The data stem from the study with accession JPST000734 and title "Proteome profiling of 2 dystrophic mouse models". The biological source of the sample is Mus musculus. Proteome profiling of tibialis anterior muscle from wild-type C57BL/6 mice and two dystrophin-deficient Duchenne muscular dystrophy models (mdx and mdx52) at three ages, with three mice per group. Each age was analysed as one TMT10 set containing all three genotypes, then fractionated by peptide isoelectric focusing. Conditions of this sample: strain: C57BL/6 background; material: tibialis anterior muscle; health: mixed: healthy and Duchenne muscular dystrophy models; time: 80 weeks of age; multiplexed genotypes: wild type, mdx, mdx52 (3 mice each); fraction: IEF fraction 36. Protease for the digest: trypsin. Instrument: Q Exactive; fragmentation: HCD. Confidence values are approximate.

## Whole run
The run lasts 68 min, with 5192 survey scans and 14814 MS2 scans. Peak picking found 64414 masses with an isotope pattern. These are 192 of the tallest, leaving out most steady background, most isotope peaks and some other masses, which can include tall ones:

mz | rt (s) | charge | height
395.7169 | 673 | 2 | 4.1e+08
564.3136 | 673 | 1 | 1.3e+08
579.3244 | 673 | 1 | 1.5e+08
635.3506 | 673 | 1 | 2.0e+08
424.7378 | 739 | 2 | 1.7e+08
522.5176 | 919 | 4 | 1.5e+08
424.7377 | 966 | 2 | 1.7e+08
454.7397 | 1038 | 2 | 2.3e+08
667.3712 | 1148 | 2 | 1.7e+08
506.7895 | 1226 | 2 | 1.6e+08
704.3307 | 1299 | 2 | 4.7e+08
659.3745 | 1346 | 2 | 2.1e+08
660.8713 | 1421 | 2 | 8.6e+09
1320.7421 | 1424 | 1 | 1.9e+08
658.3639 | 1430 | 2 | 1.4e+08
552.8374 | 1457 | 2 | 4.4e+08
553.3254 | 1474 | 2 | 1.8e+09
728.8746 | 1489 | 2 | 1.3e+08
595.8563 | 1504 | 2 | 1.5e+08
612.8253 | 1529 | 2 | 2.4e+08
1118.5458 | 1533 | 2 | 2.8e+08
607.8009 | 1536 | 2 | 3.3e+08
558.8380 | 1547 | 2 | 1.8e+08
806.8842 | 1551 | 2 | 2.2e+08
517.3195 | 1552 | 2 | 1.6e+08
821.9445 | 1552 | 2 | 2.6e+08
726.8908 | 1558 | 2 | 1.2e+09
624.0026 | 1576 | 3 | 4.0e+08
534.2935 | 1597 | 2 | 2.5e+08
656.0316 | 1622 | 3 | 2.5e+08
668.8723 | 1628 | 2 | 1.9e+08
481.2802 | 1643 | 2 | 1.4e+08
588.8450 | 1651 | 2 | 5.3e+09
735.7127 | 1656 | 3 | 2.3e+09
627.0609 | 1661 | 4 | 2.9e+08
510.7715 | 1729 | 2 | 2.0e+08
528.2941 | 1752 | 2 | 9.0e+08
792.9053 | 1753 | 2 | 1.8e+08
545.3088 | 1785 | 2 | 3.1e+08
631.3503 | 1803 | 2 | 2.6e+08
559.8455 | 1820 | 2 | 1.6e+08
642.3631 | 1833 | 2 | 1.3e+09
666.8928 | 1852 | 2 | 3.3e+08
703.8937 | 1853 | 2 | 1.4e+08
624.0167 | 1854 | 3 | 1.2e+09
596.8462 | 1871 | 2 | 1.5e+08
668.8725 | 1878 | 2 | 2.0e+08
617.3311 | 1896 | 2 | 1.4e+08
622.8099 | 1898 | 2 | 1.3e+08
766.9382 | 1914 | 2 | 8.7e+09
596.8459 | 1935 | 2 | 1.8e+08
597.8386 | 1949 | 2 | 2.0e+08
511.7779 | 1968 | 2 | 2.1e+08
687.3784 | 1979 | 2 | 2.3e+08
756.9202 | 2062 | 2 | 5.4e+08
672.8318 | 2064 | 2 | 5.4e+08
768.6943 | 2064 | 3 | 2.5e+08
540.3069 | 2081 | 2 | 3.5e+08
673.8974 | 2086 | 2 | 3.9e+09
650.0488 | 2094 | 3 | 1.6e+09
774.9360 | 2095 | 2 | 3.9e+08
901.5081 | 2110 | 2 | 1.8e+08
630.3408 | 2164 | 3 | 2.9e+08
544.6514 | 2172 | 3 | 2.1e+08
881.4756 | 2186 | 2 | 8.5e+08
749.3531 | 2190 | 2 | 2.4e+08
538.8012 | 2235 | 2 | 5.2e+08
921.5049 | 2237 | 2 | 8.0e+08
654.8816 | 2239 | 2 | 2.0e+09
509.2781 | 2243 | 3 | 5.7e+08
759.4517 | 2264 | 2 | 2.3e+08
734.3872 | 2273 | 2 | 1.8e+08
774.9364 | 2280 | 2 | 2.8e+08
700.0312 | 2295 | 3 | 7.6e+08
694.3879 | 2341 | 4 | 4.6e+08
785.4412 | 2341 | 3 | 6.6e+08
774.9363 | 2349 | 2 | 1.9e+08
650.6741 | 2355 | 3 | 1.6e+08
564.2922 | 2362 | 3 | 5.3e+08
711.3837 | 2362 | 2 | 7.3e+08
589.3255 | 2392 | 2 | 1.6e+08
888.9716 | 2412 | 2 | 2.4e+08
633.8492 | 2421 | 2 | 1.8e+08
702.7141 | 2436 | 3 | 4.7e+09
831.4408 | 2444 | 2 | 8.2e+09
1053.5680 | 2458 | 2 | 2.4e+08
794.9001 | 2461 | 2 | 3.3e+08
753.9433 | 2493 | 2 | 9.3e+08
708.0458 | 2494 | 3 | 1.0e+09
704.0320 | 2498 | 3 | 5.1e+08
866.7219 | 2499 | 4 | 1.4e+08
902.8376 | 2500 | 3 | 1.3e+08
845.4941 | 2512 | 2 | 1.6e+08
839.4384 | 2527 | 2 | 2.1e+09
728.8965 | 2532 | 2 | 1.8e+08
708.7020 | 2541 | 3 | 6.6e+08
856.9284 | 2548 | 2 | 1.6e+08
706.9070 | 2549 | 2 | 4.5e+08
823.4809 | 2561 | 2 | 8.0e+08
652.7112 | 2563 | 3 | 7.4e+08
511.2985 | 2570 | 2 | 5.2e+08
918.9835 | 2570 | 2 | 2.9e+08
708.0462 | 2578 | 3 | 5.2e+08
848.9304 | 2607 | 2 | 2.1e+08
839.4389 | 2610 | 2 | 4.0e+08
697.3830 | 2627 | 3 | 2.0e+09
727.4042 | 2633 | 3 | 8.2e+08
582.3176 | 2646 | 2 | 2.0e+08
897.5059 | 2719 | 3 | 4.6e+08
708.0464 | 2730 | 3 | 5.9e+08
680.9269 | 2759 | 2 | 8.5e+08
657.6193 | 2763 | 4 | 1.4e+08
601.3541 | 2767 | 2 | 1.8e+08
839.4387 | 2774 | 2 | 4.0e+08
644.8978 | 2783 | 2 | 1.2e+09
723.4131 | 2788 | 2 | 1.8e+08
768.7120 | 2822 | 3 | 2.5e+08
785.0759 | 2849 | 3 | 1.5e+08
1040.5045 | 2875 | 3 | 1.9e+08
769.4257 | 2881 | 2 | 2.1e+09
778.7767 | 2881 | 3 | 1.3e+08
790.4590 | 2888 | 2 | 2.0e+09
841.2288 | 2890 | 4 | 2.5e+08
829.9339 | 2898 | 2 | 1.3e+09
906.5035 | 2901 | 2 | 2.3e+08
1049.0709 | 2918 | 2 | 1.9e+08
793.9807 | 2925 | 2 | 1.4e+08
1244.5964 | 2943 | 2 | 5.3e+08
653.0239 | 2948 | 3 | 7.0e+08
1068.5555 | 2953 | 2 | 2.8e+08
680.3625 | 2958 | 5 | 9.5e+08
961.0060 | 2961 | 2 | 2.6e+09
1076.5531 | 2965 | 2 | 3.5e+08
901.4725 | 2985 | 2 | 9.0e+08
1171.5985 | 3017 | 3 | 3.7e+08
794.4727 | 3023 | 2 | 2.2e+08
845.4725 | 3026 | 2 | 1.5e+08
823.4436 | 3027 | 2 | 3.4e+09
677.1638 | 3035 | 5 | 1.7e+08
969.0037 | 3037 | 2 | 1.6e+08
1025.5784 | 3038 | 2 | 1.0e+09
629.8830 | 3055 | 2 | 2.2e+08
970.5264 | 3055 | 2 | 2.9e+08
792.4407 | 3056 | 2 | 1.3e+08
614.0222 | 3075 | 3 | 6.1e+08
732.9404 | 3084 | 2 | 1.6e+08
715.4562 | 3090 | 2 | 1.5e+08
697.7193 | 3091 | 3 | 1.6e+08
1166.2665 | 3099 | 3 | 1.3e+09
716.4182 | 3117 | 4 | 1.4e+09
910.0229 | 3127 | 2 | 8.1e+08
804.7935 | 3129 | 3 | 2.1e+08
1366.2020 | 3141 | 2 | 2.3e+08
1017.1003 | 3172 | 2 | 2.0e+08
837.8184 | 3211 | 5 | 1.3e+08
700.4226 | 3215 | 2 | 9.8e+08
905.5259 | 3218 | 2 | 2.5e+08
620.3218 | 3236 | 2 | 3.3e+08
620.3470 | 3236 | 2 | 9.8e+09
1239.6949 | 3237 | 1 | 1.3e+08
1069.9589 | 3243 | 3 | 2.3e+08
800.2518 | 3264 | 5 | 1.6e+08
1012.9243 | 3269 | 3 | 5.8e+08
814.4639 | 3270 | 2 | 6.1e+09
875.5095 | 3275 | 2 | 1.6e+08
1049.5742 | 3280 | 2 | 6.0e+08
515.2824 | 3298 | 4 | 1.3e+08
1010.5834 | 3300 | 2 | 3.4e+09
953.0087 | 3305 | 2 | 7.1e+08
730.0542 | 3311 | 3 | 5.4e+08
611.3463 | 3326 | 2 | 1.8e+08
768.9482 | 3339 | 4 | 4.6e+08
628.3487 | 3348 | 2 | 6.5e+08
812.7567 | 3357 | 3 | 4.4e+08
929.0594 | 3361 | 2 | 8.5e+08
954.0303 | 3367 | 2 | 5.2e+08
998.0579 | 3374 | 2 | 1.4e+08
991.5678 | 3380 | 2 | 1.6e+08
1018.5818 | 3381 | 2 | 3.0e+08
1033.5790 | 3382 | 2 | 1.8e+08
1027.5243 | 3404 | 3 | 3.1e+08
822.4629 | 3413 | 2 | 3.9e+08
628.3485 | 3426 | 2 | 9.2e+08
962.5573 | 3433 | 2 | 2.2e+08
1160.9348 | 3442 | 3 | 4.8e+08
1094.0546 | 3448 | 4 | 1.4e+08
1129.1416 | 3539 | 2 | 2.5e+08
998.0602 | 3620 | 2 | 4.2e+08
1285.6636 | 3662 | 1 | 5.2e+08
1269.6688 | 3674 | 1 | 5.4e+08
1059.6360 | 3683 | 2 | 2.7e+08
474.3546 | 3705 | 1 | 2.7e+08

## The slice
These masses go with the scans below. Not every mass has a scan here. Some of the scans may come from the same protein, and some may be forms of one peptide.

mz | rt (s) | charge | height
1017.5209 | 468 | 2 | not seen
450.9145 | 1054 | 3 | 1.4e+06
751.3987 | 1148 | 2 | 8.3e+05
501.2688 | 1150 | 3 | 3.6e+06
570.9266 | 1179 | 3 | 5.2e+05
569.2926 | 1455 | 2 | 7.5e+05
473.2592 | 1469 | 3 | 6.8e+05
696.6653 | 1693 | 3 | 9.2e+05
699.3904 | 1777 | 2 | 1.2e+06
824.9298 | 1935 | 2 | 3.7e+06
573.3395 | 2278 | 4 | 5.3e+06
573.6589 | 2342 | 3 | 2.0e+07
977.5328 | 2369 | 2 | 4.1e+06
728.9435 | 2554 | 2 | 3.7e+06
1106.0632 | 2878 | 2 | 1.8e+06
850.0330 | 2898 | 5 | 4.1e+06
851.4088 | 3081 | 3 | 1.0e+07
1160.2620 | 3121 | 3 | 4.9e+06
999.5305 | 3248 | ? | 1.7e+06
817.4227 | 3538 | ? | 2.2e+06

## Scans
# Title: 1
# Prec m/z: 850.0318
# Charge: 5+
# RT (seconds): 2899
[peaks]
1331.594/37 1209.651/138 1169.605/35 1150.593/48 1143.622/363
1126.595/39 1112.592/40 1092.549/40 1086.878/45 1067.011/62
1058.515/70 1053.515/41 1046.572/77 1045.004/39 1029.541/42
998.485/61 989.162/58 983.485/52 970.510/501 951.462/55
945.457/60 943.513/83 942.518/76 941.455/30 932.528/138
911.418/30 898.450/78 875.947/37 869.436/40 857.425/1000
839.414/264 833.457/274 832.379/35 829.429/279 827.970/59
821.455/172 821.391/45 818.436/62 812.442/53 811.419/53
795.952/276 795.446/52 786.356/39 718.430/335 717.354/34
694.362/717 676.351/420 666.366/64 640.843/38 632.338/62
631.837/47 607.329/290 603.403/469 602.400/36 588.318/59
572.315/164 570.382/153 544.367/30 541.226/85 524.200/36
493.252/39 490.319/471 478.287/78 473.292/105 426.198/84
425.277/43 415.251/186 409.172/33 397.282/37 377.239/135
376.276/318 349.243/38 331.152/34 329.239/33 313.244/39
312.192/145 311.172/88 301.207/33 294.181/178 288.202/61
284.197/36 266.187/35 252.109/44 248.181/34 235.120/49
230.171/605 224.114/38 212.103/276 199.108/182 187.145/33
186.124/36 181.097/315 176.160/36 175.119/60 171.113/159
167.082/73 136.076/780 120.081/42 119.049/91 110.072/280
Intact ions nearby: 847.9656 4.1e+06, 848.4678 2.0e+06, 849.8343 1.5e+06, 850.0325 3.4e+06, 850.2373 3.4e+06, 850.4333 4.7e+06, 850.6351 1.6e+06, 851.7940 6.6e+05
Possible identities:
1. [TMT6plex]-FTESYIPTIIC[Carbamidomethyl]SHEDK[TMT6plex]DDLGANHPNVDDINK[TMT6plex] at M+1 (possible)
2. [TMT6plex]-FTESYIPTIIC[Carbamidomethyl]SHEDK[TMT6plex]DDLGAN[Deamidated]HPNVDDINK[TMT6plex] (unlikely)
Source protein: Protein phosphatase 1 regulatory subunit 3A (Ppp1r3a, Q99MR9), if the peptide is right
Fragment ions under the best match: y1 376.276, y2 490.319, y3 603.403, y4 718.430, y5 833.457, y6 932.528, y7 1046.572, y8 1143.622, y8 2+ 572.315, y9 2+ 640.843, y13 2+ 818.436, y14 2+ 875.947, y17 2+ 1169.605, y25 3+ 1092.549, b1 377.239, b2 478.287, b3 607.329, b4 694.362, b5 857.425, b6 970.510, b22 3+ 989.162, y2-NH3 473.292, y7-NH3 1029.541, y8-NH3 1126.595, y9-H2O 2+ 631.837, b4-H2O 676.351, b5-H2O 839.414, b8-H2O 1150.593, a1 349.243, a4 666.366, a5 829.429, a6 942.518, int LG 171.113, int PT-H2O 181.097, int PT 199.108, int PN 212.103, int NH-CO 224.114, int HP 235.120, int NH 252.109, int IPT-H2O 294.181, int PNV 311.172, int IPT 312.192, int IPTI 425.277, int PNVD 426.198, int PNVDD 541.226, int DK[TMT6plex]D 588.318, imm H 110.072, imm F 120.081, imm Y 136.076, cleaved tag 230.171, y9-H2O 2+ 13C 632.338

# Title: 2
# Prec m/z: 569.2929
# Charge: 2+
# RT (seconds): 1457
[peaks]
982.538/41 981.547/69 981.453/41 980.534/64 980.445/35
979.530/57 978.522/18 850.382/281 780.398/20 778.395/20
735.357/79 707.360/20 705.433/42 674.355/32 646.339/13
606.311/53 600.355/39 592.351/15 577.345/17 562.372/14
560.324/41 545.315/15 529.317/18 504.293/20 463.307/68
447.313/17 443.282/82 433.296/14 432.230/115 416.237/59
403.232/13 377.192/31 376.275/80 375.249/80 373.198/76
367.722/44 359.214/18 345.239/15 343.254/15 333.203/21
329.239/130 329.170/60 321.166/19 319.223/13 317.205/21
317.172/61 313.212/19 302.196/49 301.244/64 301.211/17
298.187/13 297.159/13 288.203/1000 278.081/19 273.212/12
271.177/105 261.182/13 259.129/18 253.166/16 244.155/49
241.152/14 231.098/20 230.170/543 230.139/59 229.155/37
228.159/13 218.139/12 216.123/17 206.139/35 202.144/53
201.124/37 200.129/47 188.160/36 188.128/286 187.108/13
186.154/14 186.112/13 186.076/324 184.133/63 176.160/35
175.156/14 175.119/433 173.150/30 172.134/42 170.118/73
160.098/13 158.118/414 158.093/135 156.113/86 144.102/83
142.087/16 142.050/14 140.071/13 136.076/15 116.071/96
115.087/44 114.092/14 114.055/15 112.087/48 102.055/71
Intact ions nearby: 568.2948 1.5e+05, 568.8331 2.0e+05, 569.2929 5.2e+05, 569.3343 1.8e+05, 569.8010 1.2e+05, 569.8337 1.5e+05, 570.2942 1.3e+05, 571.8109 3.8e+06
Possible identities:
1. [TMT6plex]-VNM[Dioxidation]EDLR (probable)
Source protein: Septin-11 (Septin11, Q8C1B7) (or a close relative)
Fragment ions: y1 175.119, y2 288.203, y3 403.232, b1 329.239, b2 443.282, b3 606.311, b4 735.357, b5 850.382, y1-NH3 158.093, y2-NH3 271.177, a1 301.244, a4 707.360, imm E 102.055, imm R-NH3 112.087, cleaved tag 230.170

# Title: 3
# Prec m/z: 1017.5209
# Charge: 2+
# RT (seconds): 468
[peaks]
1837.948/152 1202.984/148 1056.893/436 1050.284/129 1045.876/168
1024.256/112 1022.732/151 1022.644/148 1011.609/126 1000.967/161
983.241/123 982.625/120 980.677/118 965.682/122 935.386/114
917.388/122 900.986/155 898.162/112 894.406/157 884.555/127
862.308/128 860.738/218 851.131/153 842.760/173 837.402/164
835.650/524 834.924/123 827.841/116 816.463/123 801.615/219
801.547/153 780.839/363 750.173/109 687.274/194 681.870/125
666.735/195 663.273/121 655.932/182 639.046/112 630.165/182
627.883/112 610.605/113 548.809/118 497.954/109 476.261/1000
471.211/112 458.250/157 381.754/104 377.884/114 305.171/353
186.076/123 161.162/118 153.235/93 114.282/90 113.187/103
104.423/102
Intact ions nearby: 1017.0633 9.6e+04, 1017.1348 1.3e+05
Possible identities: unassigned

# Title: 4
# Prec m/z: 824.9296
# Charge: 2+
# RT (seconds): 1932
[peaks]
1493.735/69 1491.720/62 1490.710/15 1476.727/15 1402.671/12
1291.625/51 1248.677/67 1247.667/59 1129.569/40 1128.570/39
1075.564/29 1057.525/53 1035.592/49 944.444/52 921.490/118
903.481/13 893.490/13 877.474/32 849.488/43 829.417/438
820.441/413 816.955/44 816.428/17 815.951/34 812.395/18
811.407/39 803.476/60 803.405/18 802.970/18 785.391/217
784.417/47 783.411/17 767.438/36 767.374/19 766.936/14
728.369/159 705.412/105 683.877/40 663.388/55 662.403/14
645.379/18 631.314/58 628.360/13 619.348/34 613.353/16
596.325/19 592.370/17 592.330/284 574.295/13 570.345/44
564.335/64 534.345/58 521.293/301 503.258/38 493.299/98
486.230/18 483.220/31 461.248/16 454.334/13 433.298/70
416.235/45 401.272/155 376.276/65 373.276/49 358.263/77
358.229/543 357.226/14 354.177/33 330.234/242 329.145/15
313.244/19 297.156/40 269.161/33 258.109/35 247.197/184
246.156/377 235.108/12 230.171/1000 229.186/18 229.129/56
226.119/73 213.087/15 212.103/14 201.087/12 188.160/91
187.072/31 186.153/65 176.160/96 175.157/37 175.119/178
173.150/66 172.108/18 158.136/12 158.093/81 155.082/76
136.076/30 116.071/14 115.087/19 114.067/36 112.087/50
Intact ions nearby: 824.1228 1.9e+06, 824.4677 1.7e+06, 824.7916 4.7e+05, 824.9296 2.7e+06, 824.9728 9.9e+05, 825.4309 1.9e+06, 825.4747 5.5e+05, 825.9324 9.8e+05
Possible identities:
1. [TMT6plex]-QYALDTPGAAGEAR (confident)
Source protein: Probable cysteine--tRNA ligase, mitochondrial (Cars2, Q8BYM8)
Fragment ions: y1 175.119, y2 246.156, y5 503.258, y6 574.295, y7 631.314, y8 728.369, y9 829.417, y10 944.444, y11 1057.525, y12 1128.570, y13 1291.625, b1 358.229, b2 521.293, b3 592.330, b4 705.412, b5 820.441, b6 921.490, b8 1075.564, y1-NH3 158.093, y2-NH3 229.129, y5-NH3 486.230, y9-H2O 811.407, y9-NH3 812.395, b6-H2O 903.481, b9-NH3 1129.569, a1 330.234, a2 493.299, a3 564.335, a6 893.490, int PG 155.082, int GE 187.072, int EA 201.087, int PGA 226.119, int YA 235.108, int AGE 258.109, int PGAA 297.156, int AAGE 329.145, int PGAAG 354.177, int PGAAGE 483.220, imm R-NH3 112.087, imm Y 136.076, cleaved tag 230.171

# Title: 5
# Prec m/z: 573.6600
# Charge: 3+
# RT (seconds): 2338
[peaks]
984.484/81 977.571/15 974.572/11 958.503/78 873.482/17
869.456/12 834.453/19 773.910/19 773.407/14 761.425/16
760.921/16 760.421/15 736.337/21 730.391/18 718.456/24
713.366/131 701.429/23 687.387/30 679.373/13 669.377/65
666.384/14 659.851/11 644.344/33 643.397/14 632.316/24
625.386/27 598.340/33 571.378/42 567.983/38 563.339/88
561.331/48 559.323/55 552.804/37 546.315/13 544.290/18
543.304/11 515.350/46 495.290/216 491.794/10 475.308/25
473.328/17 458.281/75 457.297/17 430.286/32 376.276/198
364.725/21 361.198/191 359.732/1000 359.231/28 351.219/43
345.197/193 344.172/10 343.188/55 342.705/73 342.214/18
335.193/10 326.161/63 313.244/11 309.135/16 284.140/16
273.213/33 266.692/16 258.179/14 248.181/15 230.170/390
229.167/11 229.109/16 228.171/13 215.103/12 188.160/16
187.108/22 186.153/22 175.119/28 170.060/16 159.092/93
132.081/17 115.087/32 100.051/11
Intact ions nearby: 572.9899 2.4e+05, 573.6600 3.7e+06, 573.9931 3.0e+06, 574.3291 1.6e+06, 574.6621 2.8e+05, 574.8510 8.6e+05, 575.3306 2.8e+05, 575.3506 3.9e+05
Possible identities:
1. [TMT6plex]-DLRDVGDWRK[TMT6plex] at M+1 (probable)
Source protein: Troponin I, fast skeletal muscle (Tnni2, P13412)
Fragment ions: y1 376.276, y2 2+ 266.692, y3 718.456, y3 2+ 359.732, y6 2+ 495.290, y7 2+ 552.804, b1 345.197, b2 458.281, y2-NH3 515.350, y2-NH3 2+ 258.179, y3-NH3 701.429, y3-NH3 2+ 351.219, y5-NH3 873.482, y7-NH3 2+ 544.290, a2 430.286, int DV-CO 187.108, int DV 215.103, int WR 343.188, imm W 159.092, cleaved tag 230.170

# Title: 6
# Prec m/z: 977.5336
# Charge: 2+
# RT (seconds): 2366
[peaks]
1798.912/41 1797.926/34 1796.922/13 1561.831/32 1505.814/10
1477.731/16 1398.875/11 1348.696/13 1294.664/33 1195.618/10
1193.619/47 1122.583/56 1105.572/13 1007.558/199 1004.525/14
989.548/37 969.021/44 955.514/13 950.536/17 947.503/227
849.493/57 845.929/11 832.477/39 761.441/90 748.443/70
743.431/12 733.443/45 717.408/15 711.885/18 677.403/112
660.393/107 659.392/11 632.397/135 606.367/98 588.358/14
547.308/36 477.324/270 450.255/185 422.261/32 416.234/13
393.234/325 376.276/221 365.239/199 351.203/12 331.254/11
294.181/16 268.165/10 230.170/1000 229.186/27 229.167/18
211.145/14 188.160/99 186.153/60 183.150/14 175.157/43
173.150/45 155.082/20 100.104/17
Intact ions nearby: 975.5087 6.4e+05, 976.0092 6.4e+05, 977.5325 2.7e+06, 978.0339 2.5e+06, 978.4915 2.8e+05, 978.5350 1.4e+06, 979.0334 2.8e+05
Possible identities:
1. [TMT6plex]-YGPLTADGTTAAETK[TMT6plex] (confident)
Source protein: Tenascin XB (Tnxb, A0A5F8MPH8)
Fragment ions: y1 376.276, y2 477.324, y3 606.367, y4 677.403, y5 748.443, y6 849.493, y7 950.536, y8 1007.558, y9 1122.583, y10 1193.619, y11 1294.664, y14 1561.831, b1 393.234, b2 450.255, b3 547.308, b4 660.393, b5 761.441, b6 832.477, b7 947.503, b8 1004.525, b9 1105.572, b12 1348.696, b13 1477.731, y3-H2O 588.358, y4-H2O 659.392, y8-H2O 989.548, b5-H2O 743.431, a1 365.239, a2 422.261, a4 632.397, a5 733.443, precursor-NH3 2+ 969.021, int GP 155.082, int PL-CO 183.150, int PL 211.145, int GPL 268.165, cleaved tag 230.170

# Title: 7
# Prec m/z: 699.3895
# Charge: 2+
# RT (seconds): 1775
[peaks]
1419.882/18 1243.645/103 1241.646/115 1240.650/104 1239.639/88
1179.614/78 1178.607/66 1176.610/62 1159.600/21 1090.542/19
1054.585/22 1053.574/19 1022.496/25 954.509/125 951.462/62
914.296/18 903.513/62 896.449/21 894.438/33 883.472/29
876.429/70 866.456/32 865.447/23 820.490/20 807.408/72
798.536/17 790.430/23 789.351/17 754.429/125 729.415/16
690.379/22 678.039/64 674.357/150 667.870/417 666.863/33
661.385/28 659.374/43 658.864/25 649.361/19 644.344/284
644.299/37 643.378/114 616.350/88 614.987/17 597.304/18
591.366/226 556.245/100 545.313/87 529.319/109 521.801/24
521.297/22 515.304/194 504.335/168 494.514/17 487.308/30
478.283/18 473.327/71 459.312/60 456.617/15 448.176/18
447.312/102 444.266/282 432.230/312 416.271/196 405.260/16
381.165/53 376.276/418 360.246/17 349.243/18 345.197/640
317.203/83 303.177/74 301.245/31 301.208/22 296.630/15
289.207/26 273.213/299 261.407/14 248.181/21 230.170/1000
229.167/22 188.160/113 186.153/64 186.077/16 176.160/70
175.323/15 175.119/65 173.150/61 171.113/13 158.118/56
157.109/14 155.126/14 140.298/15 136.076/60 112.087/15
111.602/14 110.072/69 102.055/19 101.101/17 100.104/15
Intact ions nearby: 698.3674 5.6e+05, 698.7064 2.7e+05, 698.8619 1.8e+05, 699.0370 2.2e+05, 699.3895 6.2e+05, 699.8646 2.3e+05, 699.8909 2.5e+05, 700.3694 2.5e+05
Possible identities:
1. [TMT6plex]-DVAEYSGAK[TMT6plex] (confident)
Source protein: Solute carrier family 26 member 6 (Slc26a6, Q8CIW6)
Fragment ions: y1 376.276, y2 447.312, y3 504.335, y4 591.366, y5 754.429, y6 883.472, y7 954.509, y8 1053.574, b1 345.197, b2 444.266, b3 515.304, b4 644.344, b5 807.408, b6 894.438, b7 951.462, b8 1022.496, b6-H2O 876.429, a1 317.203, a2 416.271, a3 487.308, a4 616.350, precursor-H2O 2+ 690.379, imm E 102.055, imm Y 136.076, cleaved tag 230.170, y8 13C 1054.585

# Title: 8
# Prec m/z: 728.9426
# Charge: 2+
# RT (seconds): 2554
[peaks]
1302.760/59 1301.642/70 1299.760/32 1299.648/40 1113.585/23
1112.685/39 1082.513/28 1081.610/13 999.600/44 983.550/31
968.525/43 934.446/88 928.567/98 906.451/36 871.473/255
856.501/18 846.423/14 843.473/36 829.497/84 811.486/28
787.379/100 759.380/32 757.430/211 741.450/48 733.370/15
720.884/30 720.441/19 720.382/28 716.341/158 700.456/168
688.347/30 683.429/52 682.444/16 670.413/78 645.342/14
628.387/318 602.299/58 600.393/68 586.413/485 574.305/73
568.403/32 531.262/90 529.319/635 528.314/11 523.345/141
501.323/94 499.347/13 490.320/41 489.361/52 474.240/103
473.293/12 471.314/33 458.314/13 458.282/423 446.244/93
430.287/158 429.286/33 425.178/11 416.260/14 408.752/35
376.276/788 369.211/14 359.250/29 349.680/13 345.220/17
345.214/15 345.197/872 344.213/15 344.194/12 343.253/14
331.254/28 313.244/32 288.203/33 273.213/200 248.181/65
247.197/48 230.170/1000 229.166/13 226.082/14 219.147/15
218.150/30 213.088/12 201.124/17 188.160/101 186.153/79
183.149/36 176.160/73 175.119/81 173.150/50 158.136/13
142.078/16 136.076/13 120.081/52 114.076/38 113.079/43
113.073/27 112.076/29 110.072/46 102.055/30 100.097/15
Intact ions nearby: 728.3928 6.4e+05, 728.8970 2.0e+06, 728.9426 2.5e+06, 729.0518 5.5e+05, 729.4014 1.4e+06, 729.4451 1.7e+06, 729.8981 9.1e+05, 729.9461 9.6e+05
Possible identities:
1. [TMT6plex]-DLAVENPIK[TMT6plex] (confident)
Source protein: Mitochondrial chaperone BCS1 (Bcs1l, Q9CZP5)
Fragment ions: y1 376.276, y2 489.361, y3 586.413, y4 700.456, y5 829.497, y6 928.567, y7 999.600, y8 1112.685, b1 345.197, b2 458.282, b3 529.319, b4 628.387, b5 757.430, b6 871.473, b7 968.525, b8 1081.610, y1-NH3 359.250, y3-H2O 568.403, y4-H2O 682.444, y4-NH3 683.429, y5-H2O 811.486, a2 430.287, a3 501.323, a4 600.393, a6 843.473, imm E 102.055, cleaved tag 230.170
Apparently also in the isolation window: [TMT6plex]-DEGANAFFK[TMT6plex], charge 2, m/z 728.90; its peaks: b2 474.240, y2 523.345, b3 531.262, b4 602.299, y3 670.413, b5 716.341, y4 741.450, b6 787.379, b7 934.446, y7 983.550

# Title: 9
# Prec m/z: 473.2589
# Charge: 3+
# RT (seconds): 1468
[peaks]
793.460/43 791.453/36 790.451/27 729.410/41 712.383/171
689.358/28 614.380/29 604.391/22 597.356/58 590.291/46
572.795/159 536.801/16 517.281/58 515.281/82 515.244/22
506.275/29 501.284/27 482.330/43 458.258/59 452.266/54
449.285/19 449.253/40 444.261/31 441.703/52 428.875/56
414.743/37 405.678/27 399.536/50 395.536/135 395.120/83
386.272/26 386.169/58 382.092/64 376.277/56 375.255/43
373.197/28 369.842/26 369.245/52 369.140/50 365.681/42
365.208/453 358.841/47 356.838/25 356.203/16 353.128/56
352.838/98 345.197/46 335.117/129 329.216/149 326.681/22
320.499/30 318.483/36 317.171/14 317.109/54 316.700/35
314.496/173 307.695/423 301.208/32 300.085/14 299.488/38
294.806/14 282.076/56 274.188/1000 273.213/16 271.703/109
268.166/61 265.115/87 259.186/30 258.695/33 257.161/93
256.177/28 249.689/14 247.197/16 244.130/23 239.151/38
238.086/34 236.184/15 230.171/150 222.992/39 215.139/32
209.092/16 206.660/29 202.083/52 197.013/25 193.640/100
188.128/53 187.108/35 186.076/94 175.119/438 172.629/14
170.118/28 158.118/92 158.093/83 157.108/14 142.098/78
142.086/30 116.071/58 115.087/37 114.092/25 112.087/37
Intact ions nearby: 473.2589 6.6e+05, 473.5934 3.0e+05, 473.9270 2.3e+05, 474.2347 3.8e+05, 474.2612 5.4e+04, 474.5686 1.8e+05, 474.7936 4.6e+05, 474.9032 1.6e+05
Possible identities:
1. [TMT6plex]-RLDDVSNDVR (confident)
Source protein: Dynein axonemal assembly factor 5 (Dnaaf5, B9EJR8)
Fragment ions: y1 175.119, y2 274.188, y5 590.291, y6 689.358, b1 386.272, b1 2+ 193.640, b3 614.380, b3 2+ 307.695, b4 729.410, b4 2+ 365.208, b5 2+ 414.743, b6 2+ 458.258, b7 2+ 515.281, b8 2+ 572.795, y1-H2O 157.108, y1-NH3 158.093, y2-H2O 256.177, y2-NH3 257.161, b2-NH3 482.330, b3-NH3 597.356, b4-NH3 712.383, b4-H2O 2+ 356.203, b6-H2O 2+ 449.253, b7-H2O 2+ 506.275, int VS 187.108, int SN 202.083, int SND 317.109, imm R-NH3 112.087, cleaved tag 230.171

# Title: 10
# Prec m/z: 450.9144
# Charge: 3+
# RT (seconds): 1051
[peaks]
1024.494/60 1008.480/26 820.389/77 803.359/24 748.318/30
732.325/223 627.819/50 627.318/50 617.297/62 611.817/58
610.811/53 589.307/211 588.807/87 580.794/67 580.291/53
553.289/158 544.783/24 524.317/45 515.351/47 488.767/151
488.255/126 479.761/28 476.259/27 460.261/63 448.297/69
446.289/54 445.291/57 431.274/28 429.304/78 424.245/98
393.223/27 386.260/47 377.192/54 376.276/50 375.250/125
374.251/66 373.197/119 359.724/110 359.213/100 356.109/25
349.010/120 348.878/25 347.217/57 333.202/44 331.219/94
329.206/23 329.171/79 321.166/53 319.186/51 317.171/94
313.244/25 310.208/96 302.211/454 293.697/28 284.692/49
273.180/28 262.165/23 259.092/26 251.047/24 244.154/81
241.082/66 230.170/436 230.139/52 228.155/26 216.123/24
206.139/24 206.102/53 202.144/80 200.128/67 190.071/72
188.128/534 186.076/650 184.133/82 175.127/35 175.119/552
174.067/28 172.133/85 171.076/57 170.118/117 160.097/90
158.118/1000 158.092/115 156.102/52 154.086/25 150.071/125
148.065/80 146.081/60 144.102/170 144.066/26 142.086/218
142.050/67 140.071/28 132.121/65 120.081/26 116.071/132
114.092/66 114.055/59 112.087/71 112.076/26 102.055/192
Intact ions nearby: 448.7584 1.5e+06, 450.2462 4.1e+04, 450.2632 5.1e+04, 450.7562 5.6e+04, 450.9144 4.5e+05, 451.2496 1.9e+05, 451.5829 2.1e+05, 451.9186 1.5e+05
Possible identities: none found

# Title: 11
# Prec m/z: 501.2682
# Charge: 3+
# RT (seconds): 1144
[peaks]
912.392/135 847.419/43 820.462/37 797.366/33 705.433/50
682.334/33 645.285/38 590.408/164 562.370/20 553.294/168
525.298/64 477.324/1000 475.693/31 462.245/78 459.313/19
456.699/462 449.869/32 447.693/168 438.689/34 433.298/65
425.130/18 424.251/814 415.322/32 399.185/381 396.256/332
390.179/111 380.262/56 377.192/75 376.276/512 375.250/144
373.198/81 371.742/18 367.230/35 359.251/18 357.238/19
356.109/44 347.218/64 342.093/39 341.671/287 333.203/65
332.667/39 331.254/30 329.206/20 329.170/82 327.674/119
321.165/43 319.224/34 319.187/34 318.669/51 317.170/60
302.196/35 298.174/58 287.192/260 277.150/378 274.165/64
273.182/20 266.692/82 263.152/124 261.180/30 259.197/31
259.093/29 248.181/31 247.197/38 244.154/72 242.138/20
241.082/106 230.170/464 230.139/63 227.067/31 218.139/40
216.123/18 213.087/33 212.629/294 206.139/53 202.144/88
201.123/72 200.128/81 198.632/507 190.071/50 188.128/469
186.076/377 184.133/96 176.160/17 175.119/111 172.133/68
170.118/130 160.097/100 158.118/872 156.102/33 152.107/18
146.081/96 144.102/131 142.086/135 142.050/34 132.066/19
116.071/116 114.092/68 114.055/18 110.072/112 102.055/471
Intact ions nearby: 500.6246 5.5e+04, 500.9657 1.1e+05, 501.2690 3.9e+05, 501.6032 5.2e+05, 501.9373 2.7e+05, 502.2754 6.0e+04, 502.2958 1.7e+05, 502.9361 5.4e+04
Possible identities:
1. [TMT6plex]-GHEEDDITK[TMT6plex] (confident)
Source protein: Wolframin (Wfs1, P56695)
Fragment ions: y1 376.276, y2 477.324, y3 590.408, y4 705.433, y5 820.462, y6 3+ 317.170, b1 287.192, b2 424.251, b2 2+ 212.629, b3 553.294, b3 2+ 277.150, b4 682.334, b4 2+ 341.671, b5 797.366, b5 2+ 399.185, b6 912.392, b6 2+ 456.699, y1-NH3 359.251, y2-H2O 459.313, b4-H2O 2+ 332.667, b5-H2O 2+ 390.179, b6-H2O 2+ 447.693, a1 259.197, a2 396.256, a3 525.298, int EE-H2O 241.082, int EE 259.093, imm E 102.055, imm H 110.072, cleaved tag 230.170

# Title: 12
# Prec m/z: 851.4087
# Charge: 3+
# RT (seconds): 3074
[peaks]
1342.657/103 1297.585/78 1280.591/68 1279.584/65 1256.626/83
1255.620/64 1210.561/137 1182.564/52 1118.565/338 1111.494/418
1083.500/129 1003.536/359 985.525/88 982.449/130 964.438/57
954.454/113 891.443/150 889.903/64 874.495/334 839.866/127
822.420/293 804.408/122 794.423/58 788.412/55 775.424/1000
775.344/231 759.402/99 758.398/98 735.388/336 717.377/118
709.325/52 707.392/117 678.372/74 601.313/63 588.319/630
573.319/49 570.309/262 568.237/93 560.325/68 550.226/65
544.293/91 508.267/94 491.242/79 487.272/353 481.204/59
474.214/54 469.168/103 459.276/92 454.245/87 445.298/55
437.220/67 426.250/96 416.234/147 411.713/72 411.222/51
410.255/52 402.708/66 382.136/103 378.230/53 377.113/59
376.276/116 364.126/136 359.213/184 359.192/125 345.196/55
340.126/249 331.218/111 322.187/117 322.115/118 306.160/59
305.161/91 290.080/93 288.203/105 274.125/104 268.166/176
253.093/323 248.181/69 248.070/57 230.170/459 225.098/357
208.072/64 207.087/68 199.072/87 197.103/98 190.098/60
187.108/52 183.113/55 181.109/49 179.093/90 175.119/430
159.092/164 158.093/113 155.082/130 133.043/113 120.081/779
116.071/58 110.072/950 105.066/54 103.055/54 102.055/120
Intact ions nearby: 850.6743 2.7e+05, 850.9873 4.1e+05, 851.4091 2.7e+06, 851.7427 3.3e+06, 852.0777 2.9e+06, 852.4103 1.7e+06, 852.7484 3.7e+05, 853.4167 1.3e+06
Possible identities:
1. [TMT6plex]-EGATFSC[Carbamidomethyl]EVSHDEVPGLWFR (confident)
Source protein: non-specific serine/threonine protein kinase (Obscn, J9JIB2)
Fragment ions: y1 175.119, y2 322.187, y3 508.267, y5 678.372, y6 775.424, y7 874.495, y8 1003.536, y9 1118.565, y10 1255.620, y11 1342.657, b1 359.213, b2 416.234, b3 487.272, b4 588.319, b5 735.388, b6 822.420, b7 982.449, b8 1111.494, b9 1210.561, b10 1297.585, b12 2+ 775.344, b13 2+ 839.866, y1-NH3 158.093, y2-NH3 305.161, y3-NH3 491.242, y6-NH3 758.398, y8-H2O 985.525, b4-H2O 570.309, b5-H2O 717.377, b6-H2O 804.408, b7-H2O 964.438, b10-H2O 1279.584, a1 331.218, a3 459.276, a4 560.325, a5 707.392, a6 794.423, a7 954.454, a8 1083.500, a9 1182.564, int PG 155.082, int VS 187.108, int SH-CO 197.103, int SH-H2O 207.087, int SH 225.098, int SC[Carbamidomethyl] 248.070, int HD 253.093, int PGL 268.166, int C[Carbamidomethyl]E 290.080, int SHD-H2O 322.115, int SHD 340.126, int HDE-H2O 364.126, int SC[Carbamidomethyl]E 377.113, int HDE 382.136, int PGLW 454.245, int SHDE 469.168, int HDEV 481.204, int PGLWF 601.313, imm E 102.055, imm H 110.072, imm F 120.081, imm C(cam) 133.043, imm W 159.092, cleaved tag 230.170, y10 13C 1256.626, b10-H2O 13C 1280.591

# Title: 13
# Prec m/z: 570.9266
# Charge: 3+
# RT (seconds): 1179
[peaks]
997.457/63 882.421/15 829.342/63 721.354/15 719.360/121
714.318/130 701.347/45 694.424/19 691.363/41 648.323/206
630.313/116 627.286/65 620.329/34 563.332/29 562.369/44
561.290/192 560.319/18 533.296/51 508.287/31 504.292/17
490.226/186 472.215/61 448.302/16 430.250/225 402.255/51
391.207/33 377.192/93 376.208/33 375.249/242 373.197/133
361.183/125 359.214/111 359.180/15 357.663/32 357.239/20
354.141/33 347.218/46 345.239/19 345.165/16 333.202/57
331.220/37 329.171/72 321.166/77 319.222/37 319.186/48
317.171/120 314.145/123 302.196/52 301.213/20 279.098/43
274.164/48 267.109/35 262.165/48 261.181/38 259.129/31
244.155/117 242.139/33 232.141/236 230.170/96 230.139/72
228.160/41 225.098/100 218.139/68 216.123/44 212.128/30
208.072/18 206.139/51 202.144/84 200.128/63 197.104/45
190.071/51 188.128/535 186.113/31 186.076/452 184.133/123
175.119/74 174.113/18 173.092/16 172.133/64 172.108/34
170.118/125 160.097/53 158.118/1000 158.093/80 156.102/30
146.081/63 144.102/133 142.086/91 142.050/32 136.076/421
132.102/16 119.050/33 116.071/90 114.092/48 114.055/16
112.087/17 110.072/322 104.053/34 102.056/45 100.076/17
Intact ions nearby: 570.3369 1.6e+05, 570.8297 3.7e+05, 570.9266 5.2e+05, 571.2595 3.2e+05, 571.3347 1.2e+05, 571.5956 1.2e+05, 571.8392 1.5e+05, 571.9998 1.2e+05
Possible identities:
1. [TMT6plex]-EAMSAYN[Deamidated]SHEEGR (confident)
Source protein: Glycogen debranching enzyme (Agl, F8VPN4)
Fragment ions: y1 175.119, y2 232.141, y3 361.183, y4 490.226, y5 627.286, y5 2+ 314.145, y6 714.318, y6 2+ 357.663, y7 829.342, b1 359.214, b2 430.250, b3 561.290, b4 648.323, b5 719.360, b6 882.421, b7 997.457, y1-NH3 158.093, y4-H2O 472.215, b4-H2O 630.313, b5-H2O 701.347, a1 331.220, a2 402.255, a3 533.296, a4 620.329, a5 691.363, int SHE 354.141, imm E 102.056, imm M 104.053, imm H 110.072, imm R-NH3 112.087, imm Y 136.076, cleaved tag 230.170

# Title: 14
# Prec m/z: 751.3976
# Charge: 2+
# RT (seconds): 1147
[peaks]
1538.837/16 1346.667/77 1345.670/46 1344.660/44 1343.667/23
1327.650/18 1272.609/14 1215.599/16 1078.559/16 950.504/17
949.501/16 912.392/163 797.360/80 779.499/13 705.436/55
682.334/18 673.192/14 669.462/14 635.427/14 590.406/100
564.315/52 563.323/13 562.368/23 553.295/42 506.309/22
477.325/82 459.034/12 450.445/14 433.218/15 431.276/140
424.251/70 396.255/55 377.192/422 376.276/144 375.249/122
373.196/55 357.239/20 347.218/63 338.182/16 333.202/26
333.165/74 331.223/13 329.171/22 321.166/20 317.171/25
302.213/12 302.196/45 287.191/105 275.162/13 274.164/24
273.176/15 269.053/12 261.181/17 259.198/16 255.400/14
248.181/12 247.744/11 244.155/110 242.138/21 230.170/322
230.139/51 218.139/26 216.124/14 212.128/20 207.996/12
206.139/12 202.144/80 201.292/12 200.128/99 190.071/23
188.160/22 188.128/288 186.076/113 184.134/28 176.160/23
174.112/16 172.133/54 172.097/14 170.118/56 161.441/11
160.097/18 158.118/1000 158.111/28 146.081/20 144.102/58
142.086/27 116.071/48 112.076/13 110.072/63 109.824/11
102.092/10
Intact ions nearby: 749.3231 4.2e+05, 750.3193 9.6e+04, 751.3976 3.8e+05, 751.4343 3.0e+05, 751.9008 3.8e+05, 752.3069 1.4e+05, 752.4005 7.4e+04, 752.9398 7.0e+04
The same neutral mass as scan 11, at another charge and at about the same time. Shared peaks include scan 11's b3, b4, b5, b6, y1, y2, y3 and y4.
Possible identities:
1. [TMT6plex]-GHEEDDITK[TMT6plex] (confident)
Source protein: Wolframin (Wfs1, P56695)
Fragment ions: y1 376.276, y2 477.325, y3 590.406, y4 705.436, y6 949.501, y7 1078.559, y8 1215.599, b1 287.191, b2 424.251, b3 553.295, b4 682.334, b5 797.360, b6 912.392, a1 259.198, a2 396.255, imm H 110.072, cleaved tag 230.170, y6 13C 950.504

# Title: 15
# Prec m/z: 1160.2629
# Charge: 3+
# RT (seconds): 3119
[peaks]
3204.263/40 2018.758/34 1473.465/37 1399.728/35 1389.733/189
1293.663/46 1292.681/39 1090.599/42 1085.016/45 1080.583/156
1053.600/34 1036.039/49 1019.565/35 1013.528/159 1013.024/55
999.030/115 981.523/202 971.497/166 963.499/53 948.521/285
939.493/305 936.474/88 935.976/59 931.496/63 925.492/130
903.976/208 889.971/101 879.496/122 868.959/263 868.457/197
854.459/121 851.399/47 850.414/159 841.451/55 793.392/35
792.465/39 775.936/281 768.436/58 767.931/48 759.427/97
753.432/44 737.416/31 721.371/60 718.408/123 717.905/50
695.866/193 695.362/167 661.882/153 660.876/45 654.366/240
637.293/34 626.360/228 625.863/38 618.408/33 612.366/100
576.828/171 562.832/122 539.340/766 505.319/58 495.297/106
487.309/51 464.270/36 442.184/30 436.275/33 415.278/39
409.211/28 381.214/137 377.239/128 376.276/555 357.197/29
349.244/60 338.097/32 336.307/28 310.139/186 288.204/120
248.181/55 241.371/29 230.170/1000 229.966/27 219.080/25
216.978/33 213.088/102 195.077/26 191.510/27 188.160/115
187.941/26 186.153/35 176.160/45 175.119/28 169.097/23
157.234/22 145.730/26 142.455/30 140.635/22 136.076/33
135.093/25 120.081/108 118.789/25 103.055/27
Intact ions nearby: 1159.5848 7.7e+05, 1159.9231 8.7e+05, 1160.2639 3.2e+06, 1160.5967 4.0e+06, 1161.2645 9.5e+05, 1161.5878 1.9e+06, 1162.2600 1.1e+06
Possible identities:
1. [TMT6plex]-EK[TMT6plex]LC[Carbamidomethyl]YVALDFENEM[Oxidation]ATAAS[Dehydrated]SSSLEK[TMT6plex] (probable)
Source protein: Actin, alpha skeletal muscle (Acta1, P68134) (or a close relative)
Fragment ions: y1 376.276, y2 505.319, y3 618.408, y5 792.465, y6 879.496, y7 948.521, y8 1019.565, y9 1090.599, b3 2+ 415.278, b4 2+ 495.297, b5 2+ 576.828, b6 2+ 626.360, b7 2+ 661.882, b9 2+ 775.936, y2-H2O 487.309, y7-NH3 931.496, imm F 120.081, imm Y 136.076, cleaved tag 230.170

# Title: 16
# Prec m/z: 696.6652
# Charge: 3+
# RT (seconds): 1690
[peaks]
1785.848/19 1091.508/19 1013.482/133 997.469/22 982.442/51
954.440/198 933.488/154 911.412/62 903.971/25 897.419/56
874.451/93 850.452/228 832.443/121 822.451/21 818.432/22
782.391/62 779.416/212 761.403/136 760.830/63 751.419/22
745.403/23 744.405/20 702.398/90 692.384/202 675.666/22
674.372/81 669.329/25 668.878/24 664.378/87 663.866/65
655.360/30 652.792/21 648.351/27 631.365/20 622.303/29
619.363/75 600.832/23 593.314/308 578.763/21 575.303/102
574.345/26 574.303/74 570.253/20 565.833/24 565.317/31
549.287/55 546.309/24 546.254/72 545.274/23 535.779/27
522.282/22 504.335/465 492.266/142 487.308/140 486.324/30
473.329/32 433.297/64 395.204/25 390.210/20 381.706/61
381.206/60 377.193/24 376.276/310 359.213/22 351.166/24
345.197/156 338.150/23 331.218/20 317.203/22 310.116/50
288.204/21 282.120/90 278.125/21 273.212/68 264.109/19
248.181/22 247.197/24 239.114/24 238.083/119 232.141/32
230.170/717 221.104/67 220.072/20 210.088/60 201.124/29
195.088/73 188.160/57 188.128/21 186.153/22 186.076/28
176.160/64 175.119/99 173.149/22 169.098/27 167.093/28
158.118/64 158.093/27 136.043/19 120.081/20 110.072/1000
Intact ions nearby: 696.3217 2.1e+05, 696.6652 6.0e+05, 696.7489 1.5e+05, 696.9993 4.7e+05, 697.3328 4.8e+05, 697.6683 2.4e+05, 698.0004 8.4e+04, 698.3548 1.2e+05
Possible identities:
1. [TMT6plex]-DFTVSAM[Oxidation]HGDM[Dioxidation]DQK[TMT6plex] (probable)
Source protein: Eukaryotic initiation factor 4A-I (Eif4a1, P60843)
Fragment ions: y1 376.276, y2 504.335, y3 619.363, y4 782.391, y5 897.419, y6 954.440, y7 1091.508, y7 2+ 546.254, b1 345.197, b2 492.266, b3 593.314, b4 692.384, b5 779.416, b6 850.452, y2-H2O 486.324, y2-NH3 487.308, b3-H2O 575.303, b4-H2O 674.372, b5-H2O 761.403, b6-H2O 832.443, b7-CH4SO 933.488, a1 317.203, a3 565.317, a5 751.419, int HG-CO 167.093, int HG 195.088, int TV 201.124, int HGD 310.116, imm H 110.072, imm F 120.081, cleaved tag 230.170

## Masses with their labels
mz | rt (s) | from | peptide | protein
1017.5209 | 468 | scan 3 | unknown | -
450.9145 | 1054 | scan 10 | unknown | -
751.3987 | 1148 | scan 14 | [TMT6plex]-GHEEDDITK[TMT6plex] | Wfs1
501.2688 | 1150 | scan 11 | [TMT6plex]-GHEEDDITK[TMT6plex] | Wfs1
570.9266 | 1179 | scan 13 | [TMT6plex]-EAMSAYN[Deamidated]SHEEGR | Agl
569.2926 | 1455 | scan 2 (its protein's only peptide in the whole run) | [TMT6plex]-VNM[Dioxidation]EDLR | Septin11 (or a close relative) (rests on one peptide)
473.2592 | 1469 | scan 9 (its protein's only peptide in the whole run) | [TMT6plex]-RLDDVSNDVR | Dnaaf5 (rests on one peptide)
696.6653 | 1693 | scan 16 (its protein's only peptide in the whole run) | [TMT6plex]-DFTVSAM[Oxidation]HGDM[Dioxidation]DQK[TMT6plex] | Eif4a1 (rests on one peptide)
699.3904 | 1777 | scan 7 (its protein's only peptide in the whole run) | [TMT6plex]-DVAEYSGAK[TMT6plex] | Slc26a6 (rests on one peptide)
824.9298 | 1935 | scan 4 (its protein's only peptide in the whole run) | [TMT6plex]-QYALDTPGAAGEAR | Cars2 (rests on one peptide)
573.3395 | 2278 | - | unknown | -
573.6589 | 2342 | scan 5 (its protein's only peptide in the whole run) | [TMT6plex]-DLRDVGDWRK[TMT6plex] at M+1 | Tnni2 (rests on one peptide)
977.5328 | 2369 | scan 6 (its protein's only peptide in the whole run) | [TMT6plex]-YGPLTADGTTAAETK[TMT6plex] | Tnxb (rests on one peptide)
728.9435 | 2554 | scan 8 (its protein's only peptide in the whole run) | [TMT6plex]-DLAVENPIK[TMT6plex] | Bcs1l (rests on one peptide)
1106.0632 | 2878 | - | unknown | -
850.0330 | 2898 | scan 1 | [TMT6plex]-FTESYIPTIIC[Carbamidomethyl]SHEDK[TMT6plex]DDLGANHPNVDDINK[TMT6plex] at M+1 (only a guess) | Ppp1r3a, if the peptide is right
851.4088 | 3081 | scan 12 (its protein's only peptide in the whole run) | [TMT6plex]-EGATFSC[Carbamidomethyl]EVSHDEVPGLWFR | Obscn (rests on one peptide)
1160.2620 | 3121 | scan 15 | [TMT6plex]-EK[TMT6plex]LC[Carbamidomethyl]YVALDFENEM[Oxidation]ATAAS[Dehydrated]SSSLEK[TMT6plex] | Acta1 (or a close relative)
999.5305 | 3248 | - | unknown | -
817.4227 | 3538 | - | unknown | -